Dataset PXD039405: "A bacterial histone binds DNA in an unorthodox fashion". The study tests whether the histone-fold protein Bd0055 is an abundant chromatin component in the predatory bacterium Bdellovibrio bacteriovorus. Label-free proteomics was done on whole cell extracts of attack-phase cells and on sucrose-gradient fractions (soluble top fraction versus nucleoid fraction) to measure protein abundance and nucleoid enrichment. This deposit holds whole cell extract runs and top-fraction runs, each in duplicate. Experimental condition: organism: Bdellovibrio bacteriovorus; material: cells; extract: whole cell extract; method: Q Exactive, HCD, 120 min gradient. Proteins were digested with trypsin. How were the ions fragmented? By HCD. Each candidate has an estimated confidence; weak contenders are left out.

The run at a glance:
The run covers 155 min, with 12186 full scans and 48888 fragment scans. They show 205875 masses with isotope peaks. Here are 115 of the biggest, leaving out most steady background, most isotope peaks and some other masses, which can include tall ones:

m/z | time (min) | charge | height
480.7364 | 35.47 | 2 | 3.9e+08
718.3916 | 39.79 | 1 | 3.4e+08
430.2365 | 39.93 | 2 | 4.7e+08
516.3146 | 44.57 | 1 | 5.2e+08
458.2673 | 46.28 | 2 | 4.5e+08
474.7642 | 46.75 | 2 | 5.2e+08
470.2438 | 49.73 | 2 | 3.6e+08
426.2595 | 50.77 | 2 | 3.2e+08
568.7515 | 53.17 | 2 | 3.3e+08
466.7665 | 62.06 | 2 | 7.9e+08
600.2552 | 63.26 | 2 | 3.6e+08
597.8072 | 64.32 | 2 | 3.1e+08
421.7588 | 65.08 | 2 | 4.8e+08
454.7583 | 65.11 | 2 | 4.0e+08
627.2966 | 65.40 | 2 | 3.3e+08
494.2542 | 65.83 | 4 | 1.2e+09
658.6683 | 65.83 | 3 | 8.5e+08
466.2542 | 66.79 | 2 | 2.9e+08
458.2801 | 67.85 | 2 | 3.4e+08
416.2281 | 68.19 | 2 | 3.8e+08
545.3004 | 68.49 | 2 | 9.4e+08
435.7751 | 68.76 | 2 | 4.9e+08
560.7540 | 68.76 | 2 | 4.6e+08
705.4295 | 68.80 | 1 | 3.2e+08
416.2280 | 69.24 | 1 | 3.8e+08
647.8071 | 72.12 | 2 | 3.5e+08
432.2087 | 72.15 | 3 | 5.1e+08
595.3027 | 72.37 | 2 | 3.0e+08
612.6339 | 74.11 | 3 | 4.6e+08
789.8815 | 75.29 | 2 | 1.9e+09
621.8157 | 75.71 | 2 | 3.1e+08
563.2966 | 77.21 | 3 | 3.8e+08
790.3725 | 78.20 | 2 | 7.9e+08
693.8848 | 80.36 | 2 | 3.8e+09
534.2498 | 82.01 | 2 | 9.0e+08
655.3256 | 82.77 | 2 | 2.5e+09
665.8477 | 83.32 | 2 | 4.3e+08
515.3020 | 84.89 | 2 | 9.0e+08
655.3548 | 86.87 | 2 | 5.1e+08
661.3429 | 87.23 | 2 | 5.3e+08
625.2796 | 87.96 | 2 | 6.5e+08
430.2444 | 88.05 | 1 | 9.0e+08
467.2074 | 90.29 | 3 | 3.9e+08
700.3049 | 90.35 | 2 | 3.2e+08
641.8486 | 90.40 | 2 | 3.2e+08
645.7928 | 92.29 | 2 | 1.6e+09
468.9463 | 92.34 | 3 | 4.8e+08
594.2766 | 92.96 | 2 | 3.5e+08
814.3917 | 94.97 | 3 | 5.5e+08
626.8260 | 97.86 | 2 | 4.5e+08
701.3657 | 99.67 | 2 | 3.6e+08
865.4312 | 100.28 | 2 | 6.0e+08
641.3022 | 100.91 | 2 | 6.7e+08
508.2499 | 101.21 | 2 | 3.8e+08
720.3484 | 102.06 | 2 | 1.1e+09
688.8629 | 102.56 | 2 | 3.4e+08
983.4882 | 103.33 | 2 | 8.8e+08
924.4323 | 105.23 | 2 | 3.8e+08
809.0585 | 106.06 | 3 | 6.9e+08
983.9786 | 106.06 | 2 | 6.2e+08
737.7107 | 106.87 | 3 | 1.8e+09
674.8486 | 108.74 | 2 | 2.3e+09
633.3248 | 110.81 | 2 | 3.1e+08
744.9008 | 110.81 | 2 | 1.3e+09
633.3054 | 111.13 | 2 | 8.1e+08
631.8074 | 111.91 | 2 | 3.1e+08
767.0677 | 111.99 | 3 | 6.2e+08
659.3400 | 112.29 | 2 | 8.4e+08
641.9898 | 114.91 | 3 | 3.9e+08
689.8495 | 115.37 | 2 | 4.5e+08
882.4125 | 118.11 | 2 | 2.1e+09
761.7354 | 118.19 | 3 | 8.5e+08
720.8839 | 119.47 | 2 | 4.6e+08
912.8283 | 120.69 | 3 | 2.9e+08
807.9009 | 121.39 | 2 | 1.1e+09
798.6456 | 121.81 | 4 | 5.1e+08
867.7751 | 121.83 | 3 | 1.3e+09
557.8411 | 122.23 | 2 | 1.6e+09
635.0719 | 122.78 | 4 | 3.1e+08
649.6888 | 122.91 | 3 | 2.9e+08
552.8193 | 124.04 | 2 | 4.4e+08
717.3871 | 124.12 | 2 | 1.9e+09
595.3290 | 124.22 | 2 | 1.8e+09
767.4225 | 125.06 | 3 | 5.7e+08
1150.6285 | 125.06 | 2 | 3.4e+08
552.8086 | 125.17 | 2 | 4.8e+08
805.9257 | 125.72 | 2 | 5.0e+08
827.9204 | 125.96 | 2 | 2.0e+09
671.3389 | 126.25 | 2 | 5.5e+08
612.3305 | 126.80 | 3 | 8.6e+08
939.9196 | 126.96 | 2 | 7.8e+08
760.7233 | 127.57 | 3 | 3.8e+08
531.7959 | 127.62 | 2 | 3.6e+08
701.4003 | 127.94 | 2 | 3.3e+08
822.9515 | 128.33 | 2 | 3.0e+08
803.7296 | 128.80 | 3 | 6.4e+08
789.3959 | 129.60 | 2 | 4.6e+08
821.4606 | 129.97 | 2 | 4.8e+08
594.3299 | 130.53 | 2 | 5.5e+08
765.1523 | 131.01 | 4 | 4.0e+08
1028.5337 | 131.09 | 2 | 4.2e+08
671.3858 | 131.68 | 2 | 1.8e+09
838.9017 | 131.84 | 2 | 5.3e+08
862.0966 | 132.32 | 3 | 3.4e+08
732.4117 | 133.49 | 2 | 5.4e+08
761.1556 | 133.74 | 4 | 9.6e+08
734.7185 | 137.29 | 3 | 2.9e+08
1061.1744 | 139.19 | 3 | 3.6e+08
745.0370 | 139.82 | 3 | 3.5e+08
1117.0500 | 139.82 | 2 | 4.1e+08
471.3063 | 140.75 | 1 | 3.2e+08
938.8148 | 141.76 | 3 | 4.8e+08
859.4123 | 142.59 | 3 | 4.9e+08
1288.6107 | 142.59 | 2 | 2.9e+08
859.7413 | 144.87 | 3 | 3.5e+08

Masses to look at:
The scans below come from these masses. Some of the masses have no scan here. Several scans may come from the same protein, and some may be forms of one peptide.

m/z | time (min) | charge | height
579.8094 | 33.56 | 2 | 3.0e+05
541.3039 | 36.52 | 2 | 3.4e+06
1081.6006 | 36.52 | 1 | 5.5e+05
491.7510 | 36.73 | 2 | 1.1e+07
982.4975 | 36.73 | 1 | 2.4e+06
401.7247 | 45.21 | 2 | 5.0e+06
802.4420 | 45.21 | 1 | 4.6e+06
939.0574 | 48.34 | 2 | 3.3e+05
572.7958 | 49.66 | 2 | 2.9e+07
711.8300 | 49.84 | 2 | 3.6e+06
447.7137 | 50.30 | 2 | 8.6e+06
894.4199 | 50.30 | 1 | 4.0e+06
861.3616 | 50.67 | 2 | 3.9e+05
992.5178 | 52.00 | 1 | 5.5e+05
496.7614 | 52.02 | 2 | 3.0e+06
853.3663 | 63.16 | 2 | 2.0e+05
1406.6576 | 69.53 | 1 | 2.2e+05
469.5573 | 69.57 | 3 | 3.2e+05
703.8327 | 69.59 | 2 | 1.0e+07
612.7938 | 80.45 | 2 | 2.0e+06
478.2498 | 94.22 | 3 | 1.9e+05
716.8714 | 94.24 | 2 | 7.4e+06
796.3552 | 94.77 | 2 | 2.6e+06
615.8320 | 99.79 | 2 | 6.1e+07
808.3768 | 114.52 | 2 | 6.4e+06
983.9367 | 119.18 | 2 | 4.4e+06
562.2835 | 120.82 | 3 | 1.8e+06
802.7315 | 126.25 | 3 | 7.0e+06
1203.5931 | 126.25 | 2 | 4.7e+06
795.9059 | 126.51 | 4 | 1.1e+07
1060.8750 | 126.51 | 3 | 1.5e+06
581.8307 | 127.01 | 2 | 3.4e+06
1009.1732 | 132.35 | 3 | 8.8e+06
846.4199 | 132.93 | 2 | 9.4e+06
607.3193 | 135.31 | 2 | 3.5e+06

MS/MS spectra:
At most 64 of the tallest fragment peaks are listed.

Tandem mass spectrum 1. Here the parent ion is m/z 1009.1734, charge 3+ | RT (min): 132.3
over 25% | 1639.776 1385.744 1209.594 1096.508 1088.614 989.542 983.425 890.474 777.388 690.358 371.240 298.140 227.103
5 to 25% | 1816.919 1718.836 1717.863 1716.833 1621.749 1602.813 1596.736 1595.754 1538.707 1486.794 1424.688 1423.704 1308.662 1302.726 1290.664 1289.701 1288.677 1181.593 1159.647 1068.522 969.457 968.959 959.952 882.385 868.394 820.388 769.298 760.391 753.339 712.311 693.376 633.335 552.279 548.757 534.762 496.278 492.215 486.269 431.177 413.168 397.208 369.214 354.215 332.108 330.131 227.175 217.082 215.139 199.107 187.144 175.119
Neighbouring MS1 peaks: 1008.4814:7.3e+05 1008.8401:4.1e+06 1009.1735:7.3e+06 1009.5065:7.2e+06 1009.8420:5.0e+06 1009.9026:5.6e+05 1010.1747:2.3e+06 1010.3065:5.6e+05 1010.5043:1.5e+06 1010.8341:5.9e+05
Peptide call: TLEAHC(+57.02)GVDLIVDDTPEAVVISGFDPVR via the M+1 peak, probability 0.99
Source protein: Ribonuclease Y 1 (rny1, Q6MNQ3)
Peak labels:
175.12 → y1
371.24 → y3
486.27 → y4
633.34 → y5
690.36 → y6
777.39 → y7
890.47 → y8
989.54 → y9
1088.61 → y10
1159.65 → y11
1288.68 → y12
1385.74 → y13
693.38 → y13++
1486.79 → y14
1716.83 → y16
215.14 → b2
552.28 → b5
712.31 → b6
868.39 → b8
983.43 → b9
492.22 → b9++
1096.51 → b10
548.76 → b10++
1209.59 → b11
1308.66 → b12
1423.70 → b13
1538.71 → b14
1639.78 → b15
820.39 → b15++
968.96 → b18++
354.22 → y3-NH3
397.21 → b4-H2O
1290.66 → b12-H2O
1621.75 → b15-H2O
959.95 → b18-H2O++
187.14 → a2
1068.52 → a10
1181.59 → a11
199.11 → int(TP)
217.08 → int(DT)
227.10 → int(PE)
227.18 → int(LI)
298.14 → int(PEA)
330.13 → int(VDD)
332.11 → int(DDT)
431.18 → int(VDDT)
496.28 → int(PEAVV)
969.46 → b18++ isotope

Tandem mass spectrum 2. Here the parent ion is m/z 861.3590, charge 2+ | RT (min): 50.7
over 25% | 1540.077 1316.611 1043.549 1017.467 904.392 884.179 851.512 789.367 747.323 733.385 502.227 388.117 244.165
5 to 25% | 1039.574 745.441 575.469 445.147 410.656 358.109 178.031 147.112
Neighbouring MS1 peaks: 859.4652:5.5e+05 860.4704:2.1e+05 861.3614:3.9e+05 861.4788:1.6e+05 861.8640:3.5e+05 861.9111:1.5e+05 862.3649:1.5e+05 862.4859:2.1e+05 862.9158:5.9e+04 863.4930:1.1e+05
Peptide call: EEM(+15.99)GGGQIDEETGEPK, probability 0.90
Source protein: Uncharacterized protein (Bd3010, Q6MIY4)
Peak labels:
147.11 → y1
244.17 → y2
789.37 → y7
904.39 → y8
1017.47 → y9
1316.61 → y13
388.12 → b3-H2O
445.15 → b4-H2O

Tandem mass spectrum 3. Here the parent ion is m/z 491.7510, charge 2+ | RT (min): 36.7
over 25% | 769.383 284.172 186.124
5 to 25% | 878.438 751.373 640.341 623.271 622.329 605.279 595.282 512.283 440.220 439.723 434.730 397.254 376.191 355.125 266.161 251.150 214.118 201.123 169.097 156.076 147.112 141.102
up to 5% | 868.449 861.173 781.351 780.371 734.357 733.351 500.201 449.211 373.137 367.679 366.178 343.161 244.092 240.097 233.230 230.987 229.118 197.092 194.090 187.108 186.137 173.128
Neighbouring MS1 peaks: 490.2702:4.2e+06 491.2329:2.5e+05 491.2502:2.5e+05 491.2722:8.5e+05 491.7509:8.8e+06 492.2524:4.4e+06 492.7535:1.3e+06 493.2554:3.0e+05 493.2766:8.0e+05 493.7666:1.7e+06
Peptide call: NVEQDIHK, probability 0.99
Source protein: Ribonuclease Y 1 (rny1, Q6MNQ3)
Peak labels:
147.11 → y1
284.17 → y2
397.25 → y3
512.28 → y4
640.34 → y5
769.38 → y6
868.45 → y7
434.73 → y7++
214.12 → b2
343.16 → b3
266.16 → y2-H2O
622.33 → y5-H2O
751.37 → y6-H2O
376.19 → y6-H2O++
197.09 → b2-NH3
186.12 → a2
201.12 → int(VE-CO)
229.12 → int(VE)
244.09 → int(QD)
251.15 → int(IH)
355.13 → int(EQD-H2O)
366.18 → int(DIH)
373.14 → int(EQD)

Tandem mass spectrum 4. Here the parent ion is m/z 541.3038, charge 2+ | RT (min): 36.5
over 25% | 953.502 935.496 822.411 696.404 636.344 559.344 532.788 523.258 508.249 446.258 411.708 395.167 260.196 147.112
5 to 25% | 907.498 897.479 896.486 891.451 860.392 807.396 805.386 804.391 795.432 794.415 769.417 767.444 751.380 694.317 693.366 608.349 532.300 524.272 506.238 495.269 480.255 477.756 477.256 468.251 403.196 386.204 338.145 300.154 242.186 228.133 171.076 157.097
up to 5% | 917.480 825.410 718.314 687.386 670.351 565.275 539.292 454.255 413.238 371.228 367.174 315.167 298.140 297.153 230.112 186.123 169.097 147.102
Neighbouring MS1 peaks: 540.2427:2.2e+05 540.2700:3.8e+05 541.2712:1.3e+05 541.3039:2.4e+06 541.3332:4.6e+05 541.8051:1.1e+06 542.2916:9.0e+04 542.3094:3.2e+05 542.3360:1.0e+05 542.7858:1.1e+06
Peptide call: KGEAHIGELK, probability 0.99
Source protein: Ribonuclease Y 1 (rny1, Q6MNQ3)
Peak labels:
147.11 → y1
260.20 → y2
446.26 → y4
559.34 → y5
696.40 → y6
767.44 → y7
896.49 → y8
953.50 → y9
477.26 → y9++
186.12 → b2
315.17 → b3
386.20 → b4
523.26 → b5
636.34 → b6
693.37 → b7
822.41 → b8
411.71 → b8++
935.50 → b9
468.25 → b9++
242.19 → y2-H2O
371.23 → y3-H2O
169.10 → b2-NH3
297.15 → b3-H2O
298.14 → b3-NH3
506.24 → b5-NH3
804.39 → b8-H2O
805.39 → b8-NH3
403.20 → b8-NH3++
917.48 → b9-H2O
495.27 → a5
608.35 → a6
794.42 → a8
907.50 → a9
532.30 → precursor-H2O++
532.79 → precursor-NH3++
300.15 → int(IGE)
338.15 → int(EAH)
395.17 → int(GEAH)
413.24 → int(IGEL)
477.76 → y9++ isotope

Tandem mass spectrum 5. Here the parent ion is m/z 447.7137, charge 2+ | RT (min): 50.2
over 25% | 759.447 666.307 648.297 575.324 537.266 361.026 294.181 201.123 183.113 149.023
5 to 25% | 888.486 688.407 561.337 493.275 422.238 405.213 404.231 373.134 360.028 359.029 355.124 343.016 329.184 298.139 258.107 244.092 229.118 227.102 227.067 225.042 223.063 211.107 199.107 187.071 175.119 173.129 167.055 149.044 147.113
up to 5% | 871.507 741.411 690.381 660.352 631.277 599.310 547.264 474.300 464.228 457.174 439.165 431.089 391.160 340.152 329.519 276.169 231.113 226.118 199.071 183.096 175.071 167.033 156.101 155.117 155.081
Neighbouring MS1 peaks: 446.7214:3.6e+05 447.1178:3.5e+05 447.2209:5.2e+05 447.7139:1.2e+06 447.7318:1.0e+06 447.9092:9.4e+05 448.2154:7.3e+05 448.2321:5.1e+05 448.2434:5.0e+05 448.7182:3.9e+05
Peptide call: EVEDQFK, probability 0.99
Source protein: Ribonuclease Y 1 (rny1, Q6MNQ3)
Peak labels:
147.11 → y1
294.18 → y2
422.24 → y3
537.27 → y4
666.31 → y5
229.12 → b2
276.17 → y2-H2O
404.23 → y3-H2O
405.21 → y3-NH3
648.30 → y5-H2O
211.11 → b2-H2O
340.15 → b3-H2O
201.12 → a2
355.12 → int(EDQ-H2O)
373.13 → int(EDQ)
391.16 → int(DQF)

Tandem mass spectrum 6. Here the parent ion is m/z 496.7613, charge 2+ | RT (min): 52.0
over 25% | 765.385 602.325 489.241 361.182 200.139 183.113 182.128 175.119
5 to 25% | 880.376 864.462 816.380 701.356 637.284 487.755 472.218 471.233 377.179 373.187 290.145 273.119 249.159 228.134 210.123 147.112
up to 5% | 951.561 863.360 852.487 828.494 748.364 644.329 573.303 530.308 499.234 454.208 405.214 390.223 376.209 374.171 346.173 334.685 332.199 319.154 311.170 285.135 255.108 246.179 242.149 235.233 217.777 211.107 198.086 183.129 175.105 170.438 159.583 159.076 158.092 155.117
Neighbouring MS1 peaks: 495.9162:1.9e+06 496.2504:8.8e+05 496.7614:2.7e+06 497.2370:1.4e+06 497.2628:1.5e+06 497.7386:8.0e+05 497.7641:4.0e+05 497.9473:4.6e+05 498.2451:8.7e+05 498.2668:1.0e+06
Peptide call: QVYIQADR, probability 0.99
Source protein: Adventurous gliding motility protein V (aglV, Q6MRB0)
Peak labels:
175.12 → y1
290.15 → y2
361.18 → y3
489.24 → y4
602.33 → y5
765.39 → y6
864.46 → y7
228.13 → b2
158.09 → y1-NH3
273.12 → y2-NH3
471.23 → y4-H2O
472.22 → y4-NH3
748.36 → y6-NH3
210.12 → b2-H2O
211.11 → b2-NH3
373.19 → b3-H2O
374.17 → b3-NH3
200.14 → a2
487.76 → precursor-H2O++
242.15 → int(IQ)
405.21 → int(YIQ)

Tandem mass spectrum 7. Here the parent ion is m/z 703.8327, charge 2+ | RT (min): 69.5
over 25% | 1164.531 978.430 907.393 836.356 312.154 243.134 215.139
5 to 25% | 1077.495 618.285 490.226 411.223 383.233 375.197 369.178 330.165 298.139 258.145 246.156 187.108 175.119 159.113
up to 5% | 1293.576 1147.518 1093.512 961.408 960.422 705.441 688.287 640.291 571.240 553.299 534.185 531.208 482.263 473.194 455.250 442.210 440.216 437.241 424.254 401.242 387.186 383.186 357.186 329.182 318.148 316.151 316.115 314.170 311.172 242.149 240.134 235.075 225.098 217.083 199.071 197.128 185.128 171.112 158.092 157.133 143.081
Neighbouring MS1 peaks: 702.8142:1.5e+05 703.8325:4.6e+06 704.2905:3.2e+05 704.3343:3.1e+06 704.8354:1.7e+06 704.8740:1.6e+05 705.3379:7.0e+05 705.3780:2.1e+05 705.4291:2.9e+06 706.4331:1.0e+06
Peptide call: LESVAAMSQDEAR, probability 0.99
Source protein: Ribonuclease Y 1 (rny1, Q6MNQ3)
Peak labels:
175.12 → y1
246.16 → y2
375.20 → y3
490.23 → y4
618.29 → y5
836.36 → y7
907.39 → y8
978.43 → y9
1077.50 → y10
1164.53 → y11
1293.58 → y12
243.13 → b2
330.17 → b3
158.09 → y1-NH3
357.19 → y3-H2O
473.19 → y4-NH3
688.29 → y6-NH3
960.42 → y9-H2O
961.41 → y9-NH3
312.15 → b3-H2O
411.22 → b4-H2O
482.26 → b5-H2O
553.30 → b6-H2O
215.14 → a2
143.08 → int(AA)
159.11 → int(SV-CO)
171.11 → int(VA)
187.11 → int(SV)
199.07 → int(ES-H2O)
217.08 → int(ES)
240.13 → int(SVA-H2O)
242.15 → int(VAA)
258.15 → int(SVA)
298.14 → int(ESV-H2O)
316.12 → int(DEA)
316.15 → int(ESV)
329.18 → int(SVAA)
387.19 → int(ESVA)

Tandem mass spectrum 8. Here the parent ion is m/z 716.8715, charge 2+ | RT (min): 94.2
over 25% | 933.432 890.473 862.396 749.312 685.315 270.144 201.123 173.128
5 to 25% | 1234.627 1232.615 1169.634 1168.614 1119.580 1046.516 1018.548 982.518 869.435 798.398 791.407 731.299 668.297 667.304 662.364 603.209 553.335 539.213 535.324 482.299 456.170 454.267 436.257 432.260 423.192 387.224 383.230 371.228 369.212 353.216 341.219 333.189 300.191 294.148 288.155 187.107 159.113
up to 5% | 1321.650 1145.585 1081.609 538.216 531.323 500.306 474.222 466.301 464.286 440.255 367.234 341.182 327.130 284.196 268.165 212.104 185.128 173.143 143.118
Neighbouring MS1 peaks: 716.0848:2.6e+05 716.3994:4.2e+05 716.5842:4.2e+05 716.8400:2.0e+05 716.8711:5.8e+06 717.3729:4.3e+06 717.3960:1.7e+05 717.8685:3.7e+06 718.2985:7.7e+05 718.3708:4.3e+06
Peptide call: TVSVLALPNDEM(+15.99)K, probability 0.99
Source protein: Ribonuclease Y 1 (rny1, Q6MNQ3)
Peak labels:
294.15 → y2
423.19 → y3
538.22 → y4
749.31 → y6
862.40 → y7
933.43 → y8
1046.52 → y9
1145.59 → y10
1232.62 → y11
201.12 → b2
288.16 → b3
387.22 → b4
500.31 → b5
474.22 → y4-CH4SO
685.32 → y6-CH4SO
731.30 → y6-H2O
798.40 → y7-CH4SO
869.44 → y8-CH4SO
982.52 → y9-CH4SO
1168.61 → y11-CH4SO
270.14 → b3-H2O
369.21 → b4-H2O
482.30 → b5-H2O
553.34 → b6-H2O
173.13 → a2
159.11 → int(VS-CO)
185.13 → int(LA)
187.11 → int(VS)
212.10 → int(PN)
284.20 → int(VLA)
300.19 → int(SVL)
327.13 → int(PND)
371.23 → int(SVLA)
456.17 → int(PNDE)
603.21 → int(PNDEM(+15.99))
Looks chimeric with: LSDTQVEMVVSAR (2+), giving y3 333.19, y5 531.32, y6 662.36, y7 791.41, y8 890.47, y10 1119.58

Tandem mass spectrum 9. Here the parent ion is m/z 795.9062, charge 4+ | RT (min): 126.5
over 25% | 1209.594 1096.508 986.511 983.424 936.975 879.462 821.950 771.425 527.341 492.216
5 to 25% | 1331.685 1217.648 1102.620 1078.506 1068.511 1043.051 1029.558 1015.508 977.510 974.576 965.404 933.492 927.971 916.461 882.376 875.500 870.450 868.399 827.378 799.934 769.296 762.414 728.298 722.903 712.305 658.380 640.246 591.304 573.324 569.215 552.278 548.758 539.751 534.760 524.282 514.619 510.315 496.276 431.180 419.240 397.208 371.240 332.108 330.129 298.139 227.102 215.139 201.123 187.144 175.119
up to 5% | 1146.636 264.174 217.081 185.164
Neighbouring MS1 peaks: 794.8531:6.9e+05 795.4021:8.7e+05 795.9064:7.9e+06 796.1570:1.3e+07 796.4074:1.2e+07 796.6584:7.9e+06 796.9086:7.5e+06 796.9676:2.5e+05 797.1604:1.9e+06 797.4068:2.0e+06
Peptide call: TLEAHC(+57.02)GVDLIVDDTPEAVVISGFDPVRR, probability 0.99
Source protein: Ribonuclease Y 1 (rny1, Q6MNQ3)
Peak labels:
175.12 → y1
527.34 → y4
264.17 → y4++
933.49 → y8
573.32 → y10++
658.38 → y12++
722.90 → y13++
771.43 → y14++
514.62 → y14+++
821.95 → y15++
879.46 → y16++
936.98 → y17++
986.51 → y18++
1043.05 → y19++
215.14 → b2
552.28 → b5
712.31 → b6
868.40 → b8
983.42 → b9
492.22 → b9++
1096.51 → b10
548.76 → b10++
1209.59 → b11
510.32 → y4-NH3
916.46 → y8-NH3
762.41 → y14-H2O++
870.45 → y16-H2O++
927.97 → y17-H2O++
977.51 → y18-H2O++
397.21 → b4-H2O
1078.51 → b10-H2O
539.75 → b10-H2O++
187.14 → a2
524.28 → a5
1068.51 → a10
201.12 → int(IS)
217.08 → int(DT)
227.10 → int(PE)
298.14 → int(PEA)
330.13 → int(VDD)
332.11 → int(DDT)
431.18 → int(VDDT)
496.28 → int(PEAVV)

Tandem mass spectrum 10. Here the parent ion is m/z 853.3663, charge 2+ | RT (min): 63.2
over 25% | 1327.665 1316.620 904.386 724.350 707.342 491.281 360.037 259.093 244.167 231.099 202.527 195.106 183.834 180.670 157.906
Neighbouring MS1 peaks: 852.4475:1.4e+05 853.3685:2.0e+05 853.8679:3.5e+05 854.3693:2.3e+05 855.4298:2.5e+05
Against scan 2, this peptide measures about 15.99 Da lighter. Recurring here: scan 2's y2, y8 and y13.
Peptide call: EEMGGGQIDEETGEPK, probability 0.90
Source protein: Uncharacterized protein (Bd3010, Q6MIY4)
Peak labels:
244.17 → y2
904.39 → y8
1316.62 → y13
259.09 → b2
231.10 → a2

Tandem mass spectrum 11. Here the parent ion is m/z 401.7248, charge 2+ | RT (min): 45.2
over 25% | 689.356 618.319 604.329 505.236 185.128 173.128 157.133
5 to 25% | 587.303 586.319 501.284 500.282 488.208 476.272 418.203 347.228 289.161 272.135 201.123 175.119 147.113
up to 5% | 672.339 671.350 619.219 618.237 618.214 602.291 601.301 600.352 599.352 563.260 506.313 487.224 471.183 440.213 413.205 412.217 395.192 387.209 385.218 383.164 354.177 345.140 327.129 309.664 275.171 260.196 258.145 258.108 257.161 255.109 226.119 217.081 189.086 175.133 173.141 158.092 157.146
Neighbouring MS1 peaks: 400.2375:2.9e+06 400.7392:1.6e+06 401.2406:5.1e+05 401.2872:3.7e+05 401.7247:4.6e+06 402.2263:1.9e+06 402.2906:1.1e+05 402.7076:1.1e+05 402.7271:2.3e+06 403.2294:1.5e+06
Peptide call: IAISENR, probability 0.99
Source protein: Ribonuclease Y 1 (rny1, Q6MNQ3)
Peak labels:
175.12 → y1
289.16 → y2
418.20 → y3
505.24 → y4
618.32 → y5
309.66 → y5++
689.36 → y6
185.13 → b2
158.09 → y1-NH3
272.14 → y2-NH3
487.22 → y4-H2O
488.21 → y4-NH3
671.35 → y6-H2O
157.13 → a2
173.13 → int(IS-CO)
189.09 → int(SE-CO)
201.12 → int(IS)
217.08 → int(SE)

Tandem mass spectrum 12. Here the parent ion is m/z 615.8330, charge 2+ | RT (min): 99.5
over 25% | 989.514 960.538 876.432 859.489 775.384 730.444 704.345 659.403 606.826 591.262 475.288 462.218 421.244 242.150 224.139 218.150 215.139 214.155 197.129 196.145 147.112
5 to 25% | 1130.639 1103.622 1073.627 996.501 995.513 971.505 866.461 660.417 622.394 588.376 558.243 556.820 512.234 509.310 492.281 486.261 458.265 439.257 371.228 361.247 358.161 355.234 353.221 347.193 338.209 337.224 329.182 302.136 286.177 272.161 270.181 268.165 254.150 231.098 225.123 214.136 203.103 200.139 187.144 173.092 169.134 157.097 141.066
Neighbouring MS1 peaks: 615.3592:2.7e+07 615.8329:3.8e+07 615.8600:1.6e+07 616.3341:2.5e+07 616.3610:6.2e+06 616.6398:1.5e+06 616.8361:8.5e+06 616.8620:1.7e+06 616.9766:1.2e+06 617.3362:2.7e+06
Peptide call: QLLTALEDEAK, probability 0.99
Source protein: Ribonuclease Y 1 (rny1, Q6MNQ3)
Peak labels:
147.11 → y1
218.15 → y2
347.19 → y3
462.22 → y4
591.26 → y5
704.35 → y6
775.38 → y7
876.43 → y8
989.51 → y9
242.15 → b2
355.23 → b3
200.14 → y2-H2O
329.18 → y3-H2O
971.51 → y9-H2O
224.14 → b2-H2O
225.12 → b2-NH3
337.22 → b3-H2O
338.21 → b3-NH3
439.26 → b4-NH3
509.31 → b5-H2O
622.39 → b6-H2O
866.46 → b8-H2O
995.51 → b9-H2O
214.16 → a2
606.83 → precursor-H2O++
173.09 → int(TA)
187.14 → int(LT-CO)
197.13 → int(LT-H2O)
215.14 → int(LT)
268.17 → int(LTA-H2O)
286.18 → int(LTA)
358.16 → int(LED)
Looks chimeric with: VGLTEAAINTLK (2+), giving b2 157.10, b3 270.18, y3 361.25, b4 371.23, y4 475.29, y7 730.44, y8 859.49, y9 960.54, y11 1130.64

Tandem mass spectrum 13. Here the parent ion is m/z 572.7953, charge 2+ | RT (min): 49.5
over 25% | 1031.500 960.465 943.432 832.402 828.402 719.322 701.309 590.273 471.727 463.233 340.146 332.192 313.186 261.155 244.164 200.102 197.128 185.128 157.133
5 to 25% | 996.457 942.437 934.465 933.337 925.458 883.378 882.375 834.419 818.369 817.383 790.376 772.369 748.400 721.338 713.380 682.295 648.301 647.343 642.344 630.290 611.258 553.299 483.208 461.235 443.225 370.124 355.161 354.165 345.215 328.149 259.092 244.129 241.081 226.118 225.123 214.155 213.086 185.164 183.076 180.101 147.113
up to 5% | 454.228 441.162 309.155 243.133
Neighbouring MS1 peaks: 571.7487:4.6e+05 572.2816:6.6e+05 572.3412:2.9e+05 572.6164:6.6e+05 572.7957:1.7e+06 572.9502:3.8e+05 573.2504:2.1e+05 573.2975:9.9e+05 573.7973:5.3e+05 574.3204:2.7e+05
Peptide call: IAQIEEEANK, probability 0.99
Source protein: Ribonuclease Y 1 (rny1, Q6MNQ3)
Peak labels:
147.11 → y1
261.16 → y2
332.19 → y3
461.24 → y4
590.27 → y5
719.32 → y6
832.40 → y7
960.47 → y8
1031.50 → y9
185.13 → b2
313.19 → b3
244.13 → y2-NH3
443.23 → y4-H2O
701.31 → y6-H2O
943.43 → y8-NH3
471.73 → y8-H2O++
157.13 → a2
200.10 → int(AQ)
225.12 → int(IE-H2O)
241.08 → int(EE-H2O)
243.13 → int(IE)
259.09 → int(EE)

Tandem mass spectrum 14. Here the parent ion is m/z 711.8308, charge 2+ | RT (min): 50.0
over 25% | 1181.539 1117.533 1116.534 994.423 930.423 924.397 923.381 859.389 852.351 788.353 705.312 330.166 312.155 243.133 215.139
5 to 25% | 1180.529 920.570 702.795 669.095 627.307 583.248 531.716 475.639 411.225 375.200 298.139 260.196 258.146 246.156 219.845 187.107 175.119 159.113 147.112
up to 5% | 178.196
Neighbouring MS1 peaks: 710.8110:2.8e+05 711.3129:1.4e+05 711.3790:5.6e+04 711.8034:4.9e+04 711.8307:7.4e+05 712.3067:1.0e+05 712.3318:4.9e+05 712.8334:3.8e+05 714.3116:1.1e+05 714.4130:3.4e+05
Against scan 7, the neutral mass is about 16.00 Da heavier. Recurring here: that scan's b2, b3, y1, y2 and y3. Shifted by that mass: that scan's y7 to 852.35, y8 to 923.38, y9 to 994.42, y11 to 1180.53.
Peptide call: LESVAAM(+15.99)SQDEAR, probability 0.99
Source protein: Ribonuclease Y 1 (rny1, Q6MNQ3)
Peak labels:
175.12 → y1
246.16 → y2
375.20 → y3
705.31 → y6
852.35 → y7
923.38 → y8
994.42 → y9
1180.53 → y11
243.13 → b2
330.17 → b3
788.35 → y7-CH4SO
859.39 → y8-CH4SO
930.42 → y9-CH4SO
1116.53 → y11-CH4SO
312.16 → b3-H2O
411.23 → b4-H2O
215.14 → a2
159.11 → int(SV-CO)
187.11 → int(SV)
258.15 → int(SVA)
1117.53 → y11-CH4SO isotope

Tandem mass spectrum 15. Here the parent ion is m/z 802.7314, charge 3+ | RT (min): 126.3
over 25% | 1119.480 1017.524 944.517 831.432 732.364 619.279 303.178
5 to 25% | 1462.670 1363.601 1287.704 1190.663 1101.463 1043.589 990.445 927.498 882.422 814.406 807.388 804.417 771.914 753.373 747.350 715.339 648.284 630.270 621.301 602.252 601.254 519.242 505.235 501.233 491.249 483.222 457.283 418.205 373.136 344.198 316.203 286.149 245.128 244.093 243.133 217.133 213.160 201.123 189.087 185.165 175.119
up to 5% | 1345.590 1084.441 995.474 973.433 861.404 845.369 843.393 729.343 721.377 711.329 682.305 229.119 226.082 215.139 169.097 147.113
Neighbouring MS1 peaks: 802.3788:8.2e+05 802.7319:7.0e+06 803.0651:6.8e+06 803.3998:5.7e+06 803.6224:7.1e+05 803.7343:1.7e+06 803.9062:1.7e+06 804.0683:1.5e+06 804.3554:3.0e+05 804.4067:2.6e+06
Peptide call: TSSSGVEVNEEPFVLVINSDQR, probability 0.99
Source protein: Adventurous gliding motility protein V (aglV, Q6MRB0)
Peak labels:
175.12 → y1
303.18 → y2
418.21 → y3
505.24 → y4
619.28 → y5
732.36 → y6
831.43 → y7
944.52 → y8
1043.59 → y9
1190.66 → y10
1287.70 → y11
189.09 → b2
519.24 → b6
648.28 → b7
747.35 → b8
990.45 → b10
1119.48 → b11
1363.60 → b13
1462.67 → b14
286.15 → y2-NH3
602.25 → y5-NH3
715.34 → y6-NH3
814.41 → y7-NH3
927.50 → y8-NH3
501.23 → b6-H2O
630.27 → b7-H2O
729.34 → b8-H2O
1101.46 → b11-H2O
1345.59 → b13-H2O
491.25 → a6
185.17 → int(VL-CO)
201.12 → int(VE-CO)
213.16 → int(VL)
217.13 → int(PF-CO)
226.08 → int(NE-H2O)
229.12 → int(VE)
244.09 → int(NE)
245.13 → int(PF)
344.20 → int(PFV)
373.14 → int(NEE)
457.28 → int(PFVL)

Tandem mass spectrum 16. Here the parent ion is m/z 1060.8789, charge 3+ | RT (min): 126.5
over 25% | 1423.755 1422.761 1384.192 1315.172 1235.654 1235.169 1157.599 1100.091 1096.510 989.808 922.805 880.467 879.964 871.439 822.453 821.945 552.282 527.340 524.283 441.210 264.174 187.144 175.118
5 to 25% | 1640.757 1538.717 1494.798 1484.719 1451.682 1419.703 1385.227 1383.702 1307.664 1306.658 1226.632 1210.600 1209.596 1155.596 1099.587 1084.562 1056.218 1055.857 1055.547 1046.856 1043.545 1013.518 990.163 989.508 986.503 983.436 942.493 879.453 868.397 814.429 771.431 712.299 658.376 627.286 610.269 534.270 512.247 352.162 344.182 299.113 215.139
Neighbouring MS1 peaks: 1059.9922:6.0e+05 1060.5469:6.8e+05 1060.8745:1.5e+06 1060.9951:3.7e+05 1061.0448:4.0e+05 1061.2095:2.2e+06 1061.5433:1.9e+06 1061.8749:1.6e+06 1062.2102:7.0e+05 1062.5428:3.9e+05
The same neutral mass as scan 9, in a different charge state and at about the same time. The peaks in common include scan 9's y1, y4, y4++, y12++, y14++, y15++, y16++ and y18++.
Peptide call: TLEAHC(+57.02)GVDLIVDDTPEAVVISGFDPVRR, probability 0.90
Source protein: Ribonuclease Y 1 (rny1, Q6MNQ3)
Peak labels:
175.12 → y1
527.34 → y4
264.17 → y4++
658.38 → y12++
771.43 → y14++
821.95 → y15++
879.45 → y16++
986.50 → y18++
1099.59 → y20++
1235.17 → y23++
1315.17 → y24++
1383.70 → y25++
215.14 → b2
344.18 → b3
552.28 → b5
712.30 → b6
868.40 → b8
983.44 → b9
1096.51 → b10
1209.60 → b11
1538.72 → b14
1226.63 → y23-NH3++
1306.66 → y24-NH3++
534.27 → b5-H2O
187.14 → a2
524.28 → a5
822.45 → y15++ isotope
1100.09 → y20++ isotope
1210.60 → b11 isotope

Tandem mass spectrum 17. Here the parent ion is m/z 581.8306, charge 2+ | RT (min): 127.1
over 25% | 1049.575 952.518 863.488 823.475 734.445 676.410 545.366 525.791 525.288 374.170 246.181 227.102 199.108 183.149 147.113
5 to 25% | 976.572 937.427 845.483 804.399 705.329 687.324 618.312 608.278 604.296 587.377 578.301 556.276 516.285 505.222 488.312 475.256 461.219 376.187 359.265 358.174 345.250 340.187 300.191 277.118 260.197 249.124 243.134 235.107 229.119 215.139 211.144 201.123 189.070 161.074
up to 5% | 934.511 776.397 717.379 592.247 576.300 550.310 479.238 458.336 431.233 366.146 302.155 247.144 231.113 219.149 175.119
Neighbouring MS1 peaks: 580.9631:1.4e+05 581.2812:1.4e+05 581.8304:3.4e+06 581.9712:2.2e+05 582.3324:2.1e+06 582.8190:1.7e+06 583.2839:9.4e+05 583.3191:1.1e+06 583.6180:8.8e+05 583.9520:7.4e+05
Peptide call: LPEFMSLVVK, probability 0.99
Source protein: Uncharacterized protein (Bd3010, Q6MIY4)
Peak labels:
147.11 → y1
246.18 → y2
345.25 → y3
458.34 → y4
545.37 → y5
676.41 → y6
823.48 → y7
952.52 → y8
1049.58 → y9
525.29 → y9++
211.14 → b2
340.19 → b3
705.33 → b6
934.51 → y8-H2O
516.29 → y9-H2O++
183.15 → a2
199.11 → int(PE-CO)
201.12 → int(SL)
227.10 → int(PE)
249.12 → int(EF-CO)
277.12 → int(EF)
300.19 → int(SLV)
366.15 → int(FMS)
374.17 → int(PEF)
431.23 → int(MSLV)
592.25 → int(PEFMS)
525.79 → y9++ isotope

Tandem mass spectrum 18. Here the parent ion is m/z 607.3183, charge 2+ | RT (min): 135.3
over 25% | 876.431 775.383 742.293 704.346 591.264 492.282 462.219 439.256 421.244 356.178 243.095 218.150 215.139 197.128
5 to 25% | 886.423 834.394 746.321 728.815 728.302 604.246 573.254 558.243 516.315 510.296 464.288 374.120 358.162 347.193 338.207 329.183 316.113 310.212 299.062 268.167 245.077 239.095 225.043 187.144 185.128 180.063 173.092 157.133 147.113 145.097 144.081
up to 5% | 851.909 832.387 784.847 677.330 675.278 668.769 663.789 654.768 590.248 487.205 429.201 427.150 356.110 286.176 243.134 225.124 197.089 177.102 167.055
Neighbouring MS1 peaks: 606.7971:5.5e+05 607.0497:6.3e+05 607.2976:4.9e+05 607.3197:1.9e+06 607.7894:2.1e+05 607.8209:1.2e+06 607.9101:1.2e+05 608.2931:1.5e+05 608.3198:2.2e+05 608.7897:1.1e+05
Against scan 12, the neutral mass is about 17.03 Da lighter. Recurring here: scan 12's y1, y2, y3, y4, y5, y6, y7 and y8. Moved by the same mass: that scan's b2 to 225.12, b3 to 338.21.
Peptide call: (-17.03)-QLLTALEDEAK, probability 0.99
Source protein: Ribonuclease Y 1 (rny1, Q6MNQ3)
Peak labels:
147.11 → y1
218.15 → y2
347.19 → y3
462.22 → y4
591.26 → y5
704.35 → y6
775.38 → y7
876.43 → y8
225.12 → b2
338.21 → b3
439.26 → b4
510.30 → b5
329.18 → y3-H2O
573.25 → y5-H2O
421.24 → b4-H2O
492.28 → b5-H2O
197.13 → a2
310.21 → a3
145.10 → int(TA-CO)
157.13 → int(AL-CO)
173.09 → int(TA)
185.13 → int(AL)
187.14 → int(LT-CO)
215.14 → int(LT)
243.13 → int(LE)
245.08 → int(ED)
268.17 → int(LTA-H2O)
286.18 → int(LTA)
316.11 → int(DEA)
356.11 → int(EDE-H2O)
358.16 → int(LED)
374.12 → int(EDE)
429.20 → int(ALED)
487.21 → int(LEDE)

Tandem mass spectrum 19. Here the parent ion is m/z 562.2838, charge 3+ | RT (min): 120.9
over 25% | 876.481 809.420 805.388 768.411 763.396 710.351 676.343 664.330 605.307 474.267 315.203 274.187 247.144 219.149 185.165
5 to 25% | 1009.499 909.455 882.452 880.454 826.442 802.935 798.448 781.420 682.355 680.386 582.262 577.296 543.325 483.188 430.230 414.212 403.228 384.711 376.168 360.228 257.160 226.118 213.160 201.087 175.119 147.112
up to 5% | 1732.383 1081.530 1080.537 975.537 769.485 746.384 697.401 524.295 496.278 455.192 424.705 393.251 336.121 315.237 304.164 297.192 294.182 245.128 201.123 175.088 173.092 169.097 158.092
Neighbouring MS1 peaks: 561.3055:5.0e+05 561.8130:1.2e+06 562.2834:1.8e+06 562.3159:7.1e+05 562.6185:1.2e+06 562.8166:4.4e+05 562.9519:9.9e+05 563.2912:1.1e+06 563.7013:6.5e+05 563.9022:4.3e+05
Peptide call: KVDYGFVAEAMAEVR, probability 0.99
Source protein: Adventurous gliding motility protein V (aglV, Q6MRB0)
Peak labels:
175.12 → y1
274.19 → y2
403.23 → y3
474.27 → y4
605.31 → y5
676.34 → y6
805.39 → y7
710.35 → b6
809.42 → b7
880.45 → b8
1009.50 → b9
1080.54 → b10
158.09 → y1-NH3
257.16 → y2-NH3
315.20 → a3
682.36 → a6
781.42 → a7
304.16 → int(GFV)
336.12 → int(DYG)
483.19 → int(DYGF)
Looks chimeric with: FVLVSFDPAK (2+), giving y1 147.11, b2 247.14, b3 360.23, y4 430.23, y5 577.30, y6 664.33, y7 763.40, y8 876.48

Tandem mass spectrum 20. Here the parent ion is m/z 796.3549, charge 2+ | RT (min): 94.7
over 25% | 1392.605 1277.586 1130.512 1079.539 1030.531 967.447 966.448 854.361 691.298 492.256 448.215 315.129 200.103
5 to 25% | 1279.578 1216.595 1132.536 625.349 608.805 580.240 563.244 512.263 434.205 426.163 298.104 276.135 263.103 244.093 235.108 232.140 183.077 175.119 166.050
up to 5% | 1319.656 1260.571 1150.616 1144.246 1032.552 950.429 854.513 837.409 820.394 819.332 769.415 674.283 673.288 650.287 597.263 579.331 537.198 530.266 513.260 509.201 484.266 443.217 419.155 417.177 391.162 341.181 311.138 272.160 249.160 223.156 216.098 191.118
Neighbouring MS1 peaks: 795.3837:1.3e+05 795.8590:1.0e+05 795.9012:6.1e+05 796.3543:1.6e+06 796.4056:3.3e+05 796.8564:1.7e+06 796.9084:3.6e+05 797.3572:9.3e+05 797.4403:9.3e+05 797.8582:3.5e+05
Peptide call: AQDFYLYQDSEGR, probability 0.99
Source protein: Uncharacterized protein (Bd3010, Q6MIY4)
Peak labels:
175.12 → y1
232.14 → y2
448.22 → y4
563.24 → y5
691.30 → y6
854.36 → y7
967.45 → y8
1130.51 → y9
1277.59 → y10
1392.61 → y11
200.10 → b2
315.13 → b3
673.29 → y6-H2O
950.43 → y8-NH3
183.08 → b2-NH3
298.10 → b3-NH3
216.10 → int(QD-CO)
235.11 → int(DF-CO)
244.09 → int(QD)
263.10 → int(DF)
311.14 → int(FY)
391.16 → int(QDF)
426.16 → int(DFY)

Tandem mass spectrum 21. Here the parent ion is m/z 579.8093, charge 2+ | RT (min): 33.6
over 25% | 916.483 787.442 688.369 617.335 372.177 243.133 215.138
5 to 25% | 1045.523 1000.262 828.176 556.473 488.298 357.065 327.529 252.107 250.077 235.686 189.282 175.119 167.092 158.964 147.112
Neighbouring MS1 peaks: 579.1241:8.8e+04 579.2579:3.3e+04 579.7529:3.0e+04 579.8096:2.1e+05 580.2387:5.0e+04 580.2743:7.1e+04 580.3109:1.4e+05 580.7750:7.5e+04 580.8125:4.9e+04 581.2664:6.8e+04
Peptide call: IEEVAEK(+57.02)QR, probability 0.75 / something else, probability 0.25
Source protein: Ribonuclease Y 1 (rny1, Q6MNQ3), if the peptide is right
Peak labels:
175.12 → y1
488.30 → y3
617.34 → y4
688.37 → y5
787.44 → y6
916.48 → y7
1045.52 → y8
243.13 → b2
372.18 → b3
215.14 → a2

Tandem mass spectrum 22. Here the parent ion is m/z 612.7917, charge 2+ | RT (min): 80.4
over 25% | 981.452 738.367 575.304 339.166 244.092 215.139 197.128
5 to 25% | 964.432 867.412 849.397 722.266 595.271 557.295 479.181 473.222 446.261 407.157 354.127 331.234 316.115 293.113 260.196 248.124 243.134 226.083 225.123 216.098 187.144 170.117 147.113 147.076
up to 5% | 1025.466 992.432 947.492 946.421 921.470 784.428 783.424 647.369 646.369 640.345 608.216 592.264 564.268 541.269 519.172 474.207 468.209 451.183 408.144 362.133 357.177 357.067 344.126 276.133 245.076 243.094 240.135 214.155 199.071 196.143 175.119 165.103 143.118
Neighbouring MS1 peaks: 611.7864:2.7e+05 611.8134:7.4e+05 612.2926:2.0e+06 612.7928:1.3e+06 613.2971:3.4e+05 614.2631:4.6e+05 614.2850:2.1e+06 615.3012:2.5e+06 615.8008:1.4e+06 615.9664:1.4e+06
Peptide call: EINEYEDALK via the M+1 peak, probability 0.90
Source protein: Uncharacterized protein (Bd3010, Q6MIY4)
Peak labels:
147.11 → y1
260.20 → y2
331.23 → y3
446.26 → y4
575.30 → y5
738.37 → y6
867.41 → y7
981.45 → y8
243.13 → b2
357.18 → b3
557.30 → y5-H2O
849.40 → y7-H2O
964.43 → y8-NH3
225.12 → b2-H2O
339.17 → b3-H2O
468.21 → b4-H2O
215.14 → a2
216.10 → int(NE-CO)
226.08 → int(NE-H2O)
244.09 → int(NE)
245.08 → int(ED)
293.11 → int(EY)
316.12 → int(EDA)
407.16 → int(NEY)

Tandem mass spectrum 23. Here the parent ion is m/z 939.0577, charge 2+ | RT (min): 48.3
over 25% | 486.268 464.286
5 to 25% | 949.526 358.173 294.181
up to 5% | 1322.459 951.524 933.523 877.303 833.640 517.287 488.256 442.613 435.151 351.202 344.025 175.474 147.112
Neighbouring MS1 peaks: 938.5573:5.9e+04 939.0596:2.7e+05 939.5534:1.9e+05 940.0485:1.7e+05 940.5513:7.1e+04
Peptide call: no peptide assigned

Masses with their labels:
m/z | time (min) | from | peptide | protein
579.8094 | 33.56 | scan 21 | IEEVAEK(+57.02)QR (uncertain) | rny1, if the peptide is right
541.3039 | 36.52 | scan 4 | KGEAHIGELK | rny1
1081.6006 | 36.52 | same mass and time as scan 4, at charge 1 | KGEAHIGELK | rny1
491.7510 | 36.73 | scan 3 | NVEQDIHK | rny1
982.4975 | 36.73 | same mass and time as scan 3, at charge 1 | NVEQDIHK | rny1
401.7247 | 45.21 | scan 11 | IAISENR | rny1
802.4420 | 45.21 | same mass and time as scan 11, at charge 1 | IAISENR | rny1
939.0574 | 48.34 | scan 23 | unknown | -
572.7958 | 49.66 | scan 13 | IAQIEEEANK | rny1
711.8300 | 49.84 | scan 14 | LESVAAM(+15.99)SQDEAR | rny1
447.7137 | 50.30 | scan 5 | EVEDQFK | rny1
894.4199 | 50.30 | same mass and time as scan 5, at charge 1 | EVEDQFK | rny1
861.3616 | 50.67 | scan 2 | EEM(+15.99)GGGQIDEETGEPK | Uncharacterized protein (Q6MIY4)
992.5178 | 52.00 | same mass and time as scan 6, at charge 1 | QVYIQADR | aglV
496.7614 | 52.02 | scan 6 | QVYIQADR | aglV
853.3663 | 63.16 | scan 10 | EEMGGGQIDEETGEPK | Uncharacterized protein (Q6MIY4)
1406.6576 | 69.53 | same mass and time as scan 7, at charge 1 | LESVAAMSQDEAR | rny1
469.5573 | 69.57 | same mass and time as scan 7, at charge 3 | LESVAAMSQDEAR | rny1
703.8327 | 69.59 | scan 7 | LESVAAMSQDEAR | rny1
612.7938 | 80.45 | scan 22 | EINEYEDALK via the M+1 peak | Uncharacterized protein (Q6MIY4)
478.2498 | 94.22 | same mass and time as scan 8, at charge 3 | TVSVLALPNDEM(+15.99)K | rny1
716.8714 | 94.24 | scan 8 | TVSVLALPNDEM(+15.99)K | rny1
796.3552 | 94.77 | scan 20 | AQDFYLYQDSEGR | Uncharacterized protein (Q6MIY4)
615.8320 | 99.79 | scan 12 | QLLTALEDEAK | rny1
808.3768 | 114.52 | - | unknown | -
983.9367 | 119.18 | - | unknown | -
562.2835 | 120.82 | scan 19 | KVDYGFVAEAMAEVR | aglV
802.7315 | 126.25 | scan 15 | TSSSGVEVNEEPFVLVINSDQR | aglV
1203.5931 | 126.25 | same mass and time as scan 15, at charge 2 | TSSSGVEVNEEPFVLVINSDQR | aglV
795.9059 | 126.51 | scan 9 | TLEAHC(+57.02)GVDLIVDDTPEAVVISGFDPVRR | rny1
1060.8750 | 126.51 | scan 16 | TLEAHC(+57.02)GVDLIVDDTPEAVVISGFDPVRR | rny1
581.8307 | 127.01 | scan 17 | LPEFMSLVVK | Uncharacterized protein (Q6MIY4)
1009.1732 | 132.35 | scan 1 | TLEAHC(+57.02)GVDLIVDDTPEAVVISGFDPVR via the M+1 peak | rny1
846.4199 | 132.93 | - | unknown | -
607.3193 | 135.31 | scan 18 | (-17.03)-QLLTALEDEAK | rny1

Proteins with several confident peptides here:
- Scans 1, 3, 4, 5, 7, 8, 9, 11, 12, 13, 14, 16 and 18: 10 peptides of Ribonuclease Y 1 (rny1, Q6MNQ3). These scans cover residues 69-76, 94-100, 120-126, 133-142, 145-157, 159-169, 176-185, 211-223 and 236-264 of its 521 residues. Scan 21 may belong here too.
- Scans 2, 10, 17, 20 and 22: 4 peptides of Uncharacterized protein (Bd3010, Q6MIY4). These scans cover residues 71-83, 258-267 and 310-335 of its 486 residues.
- Scans 6, 15 and 19: 3 peptides of Adventurous gliding motility protein V (aglV, Q6MRB0). These scans cover residues 51-72 and 100-122 of its 138 residues.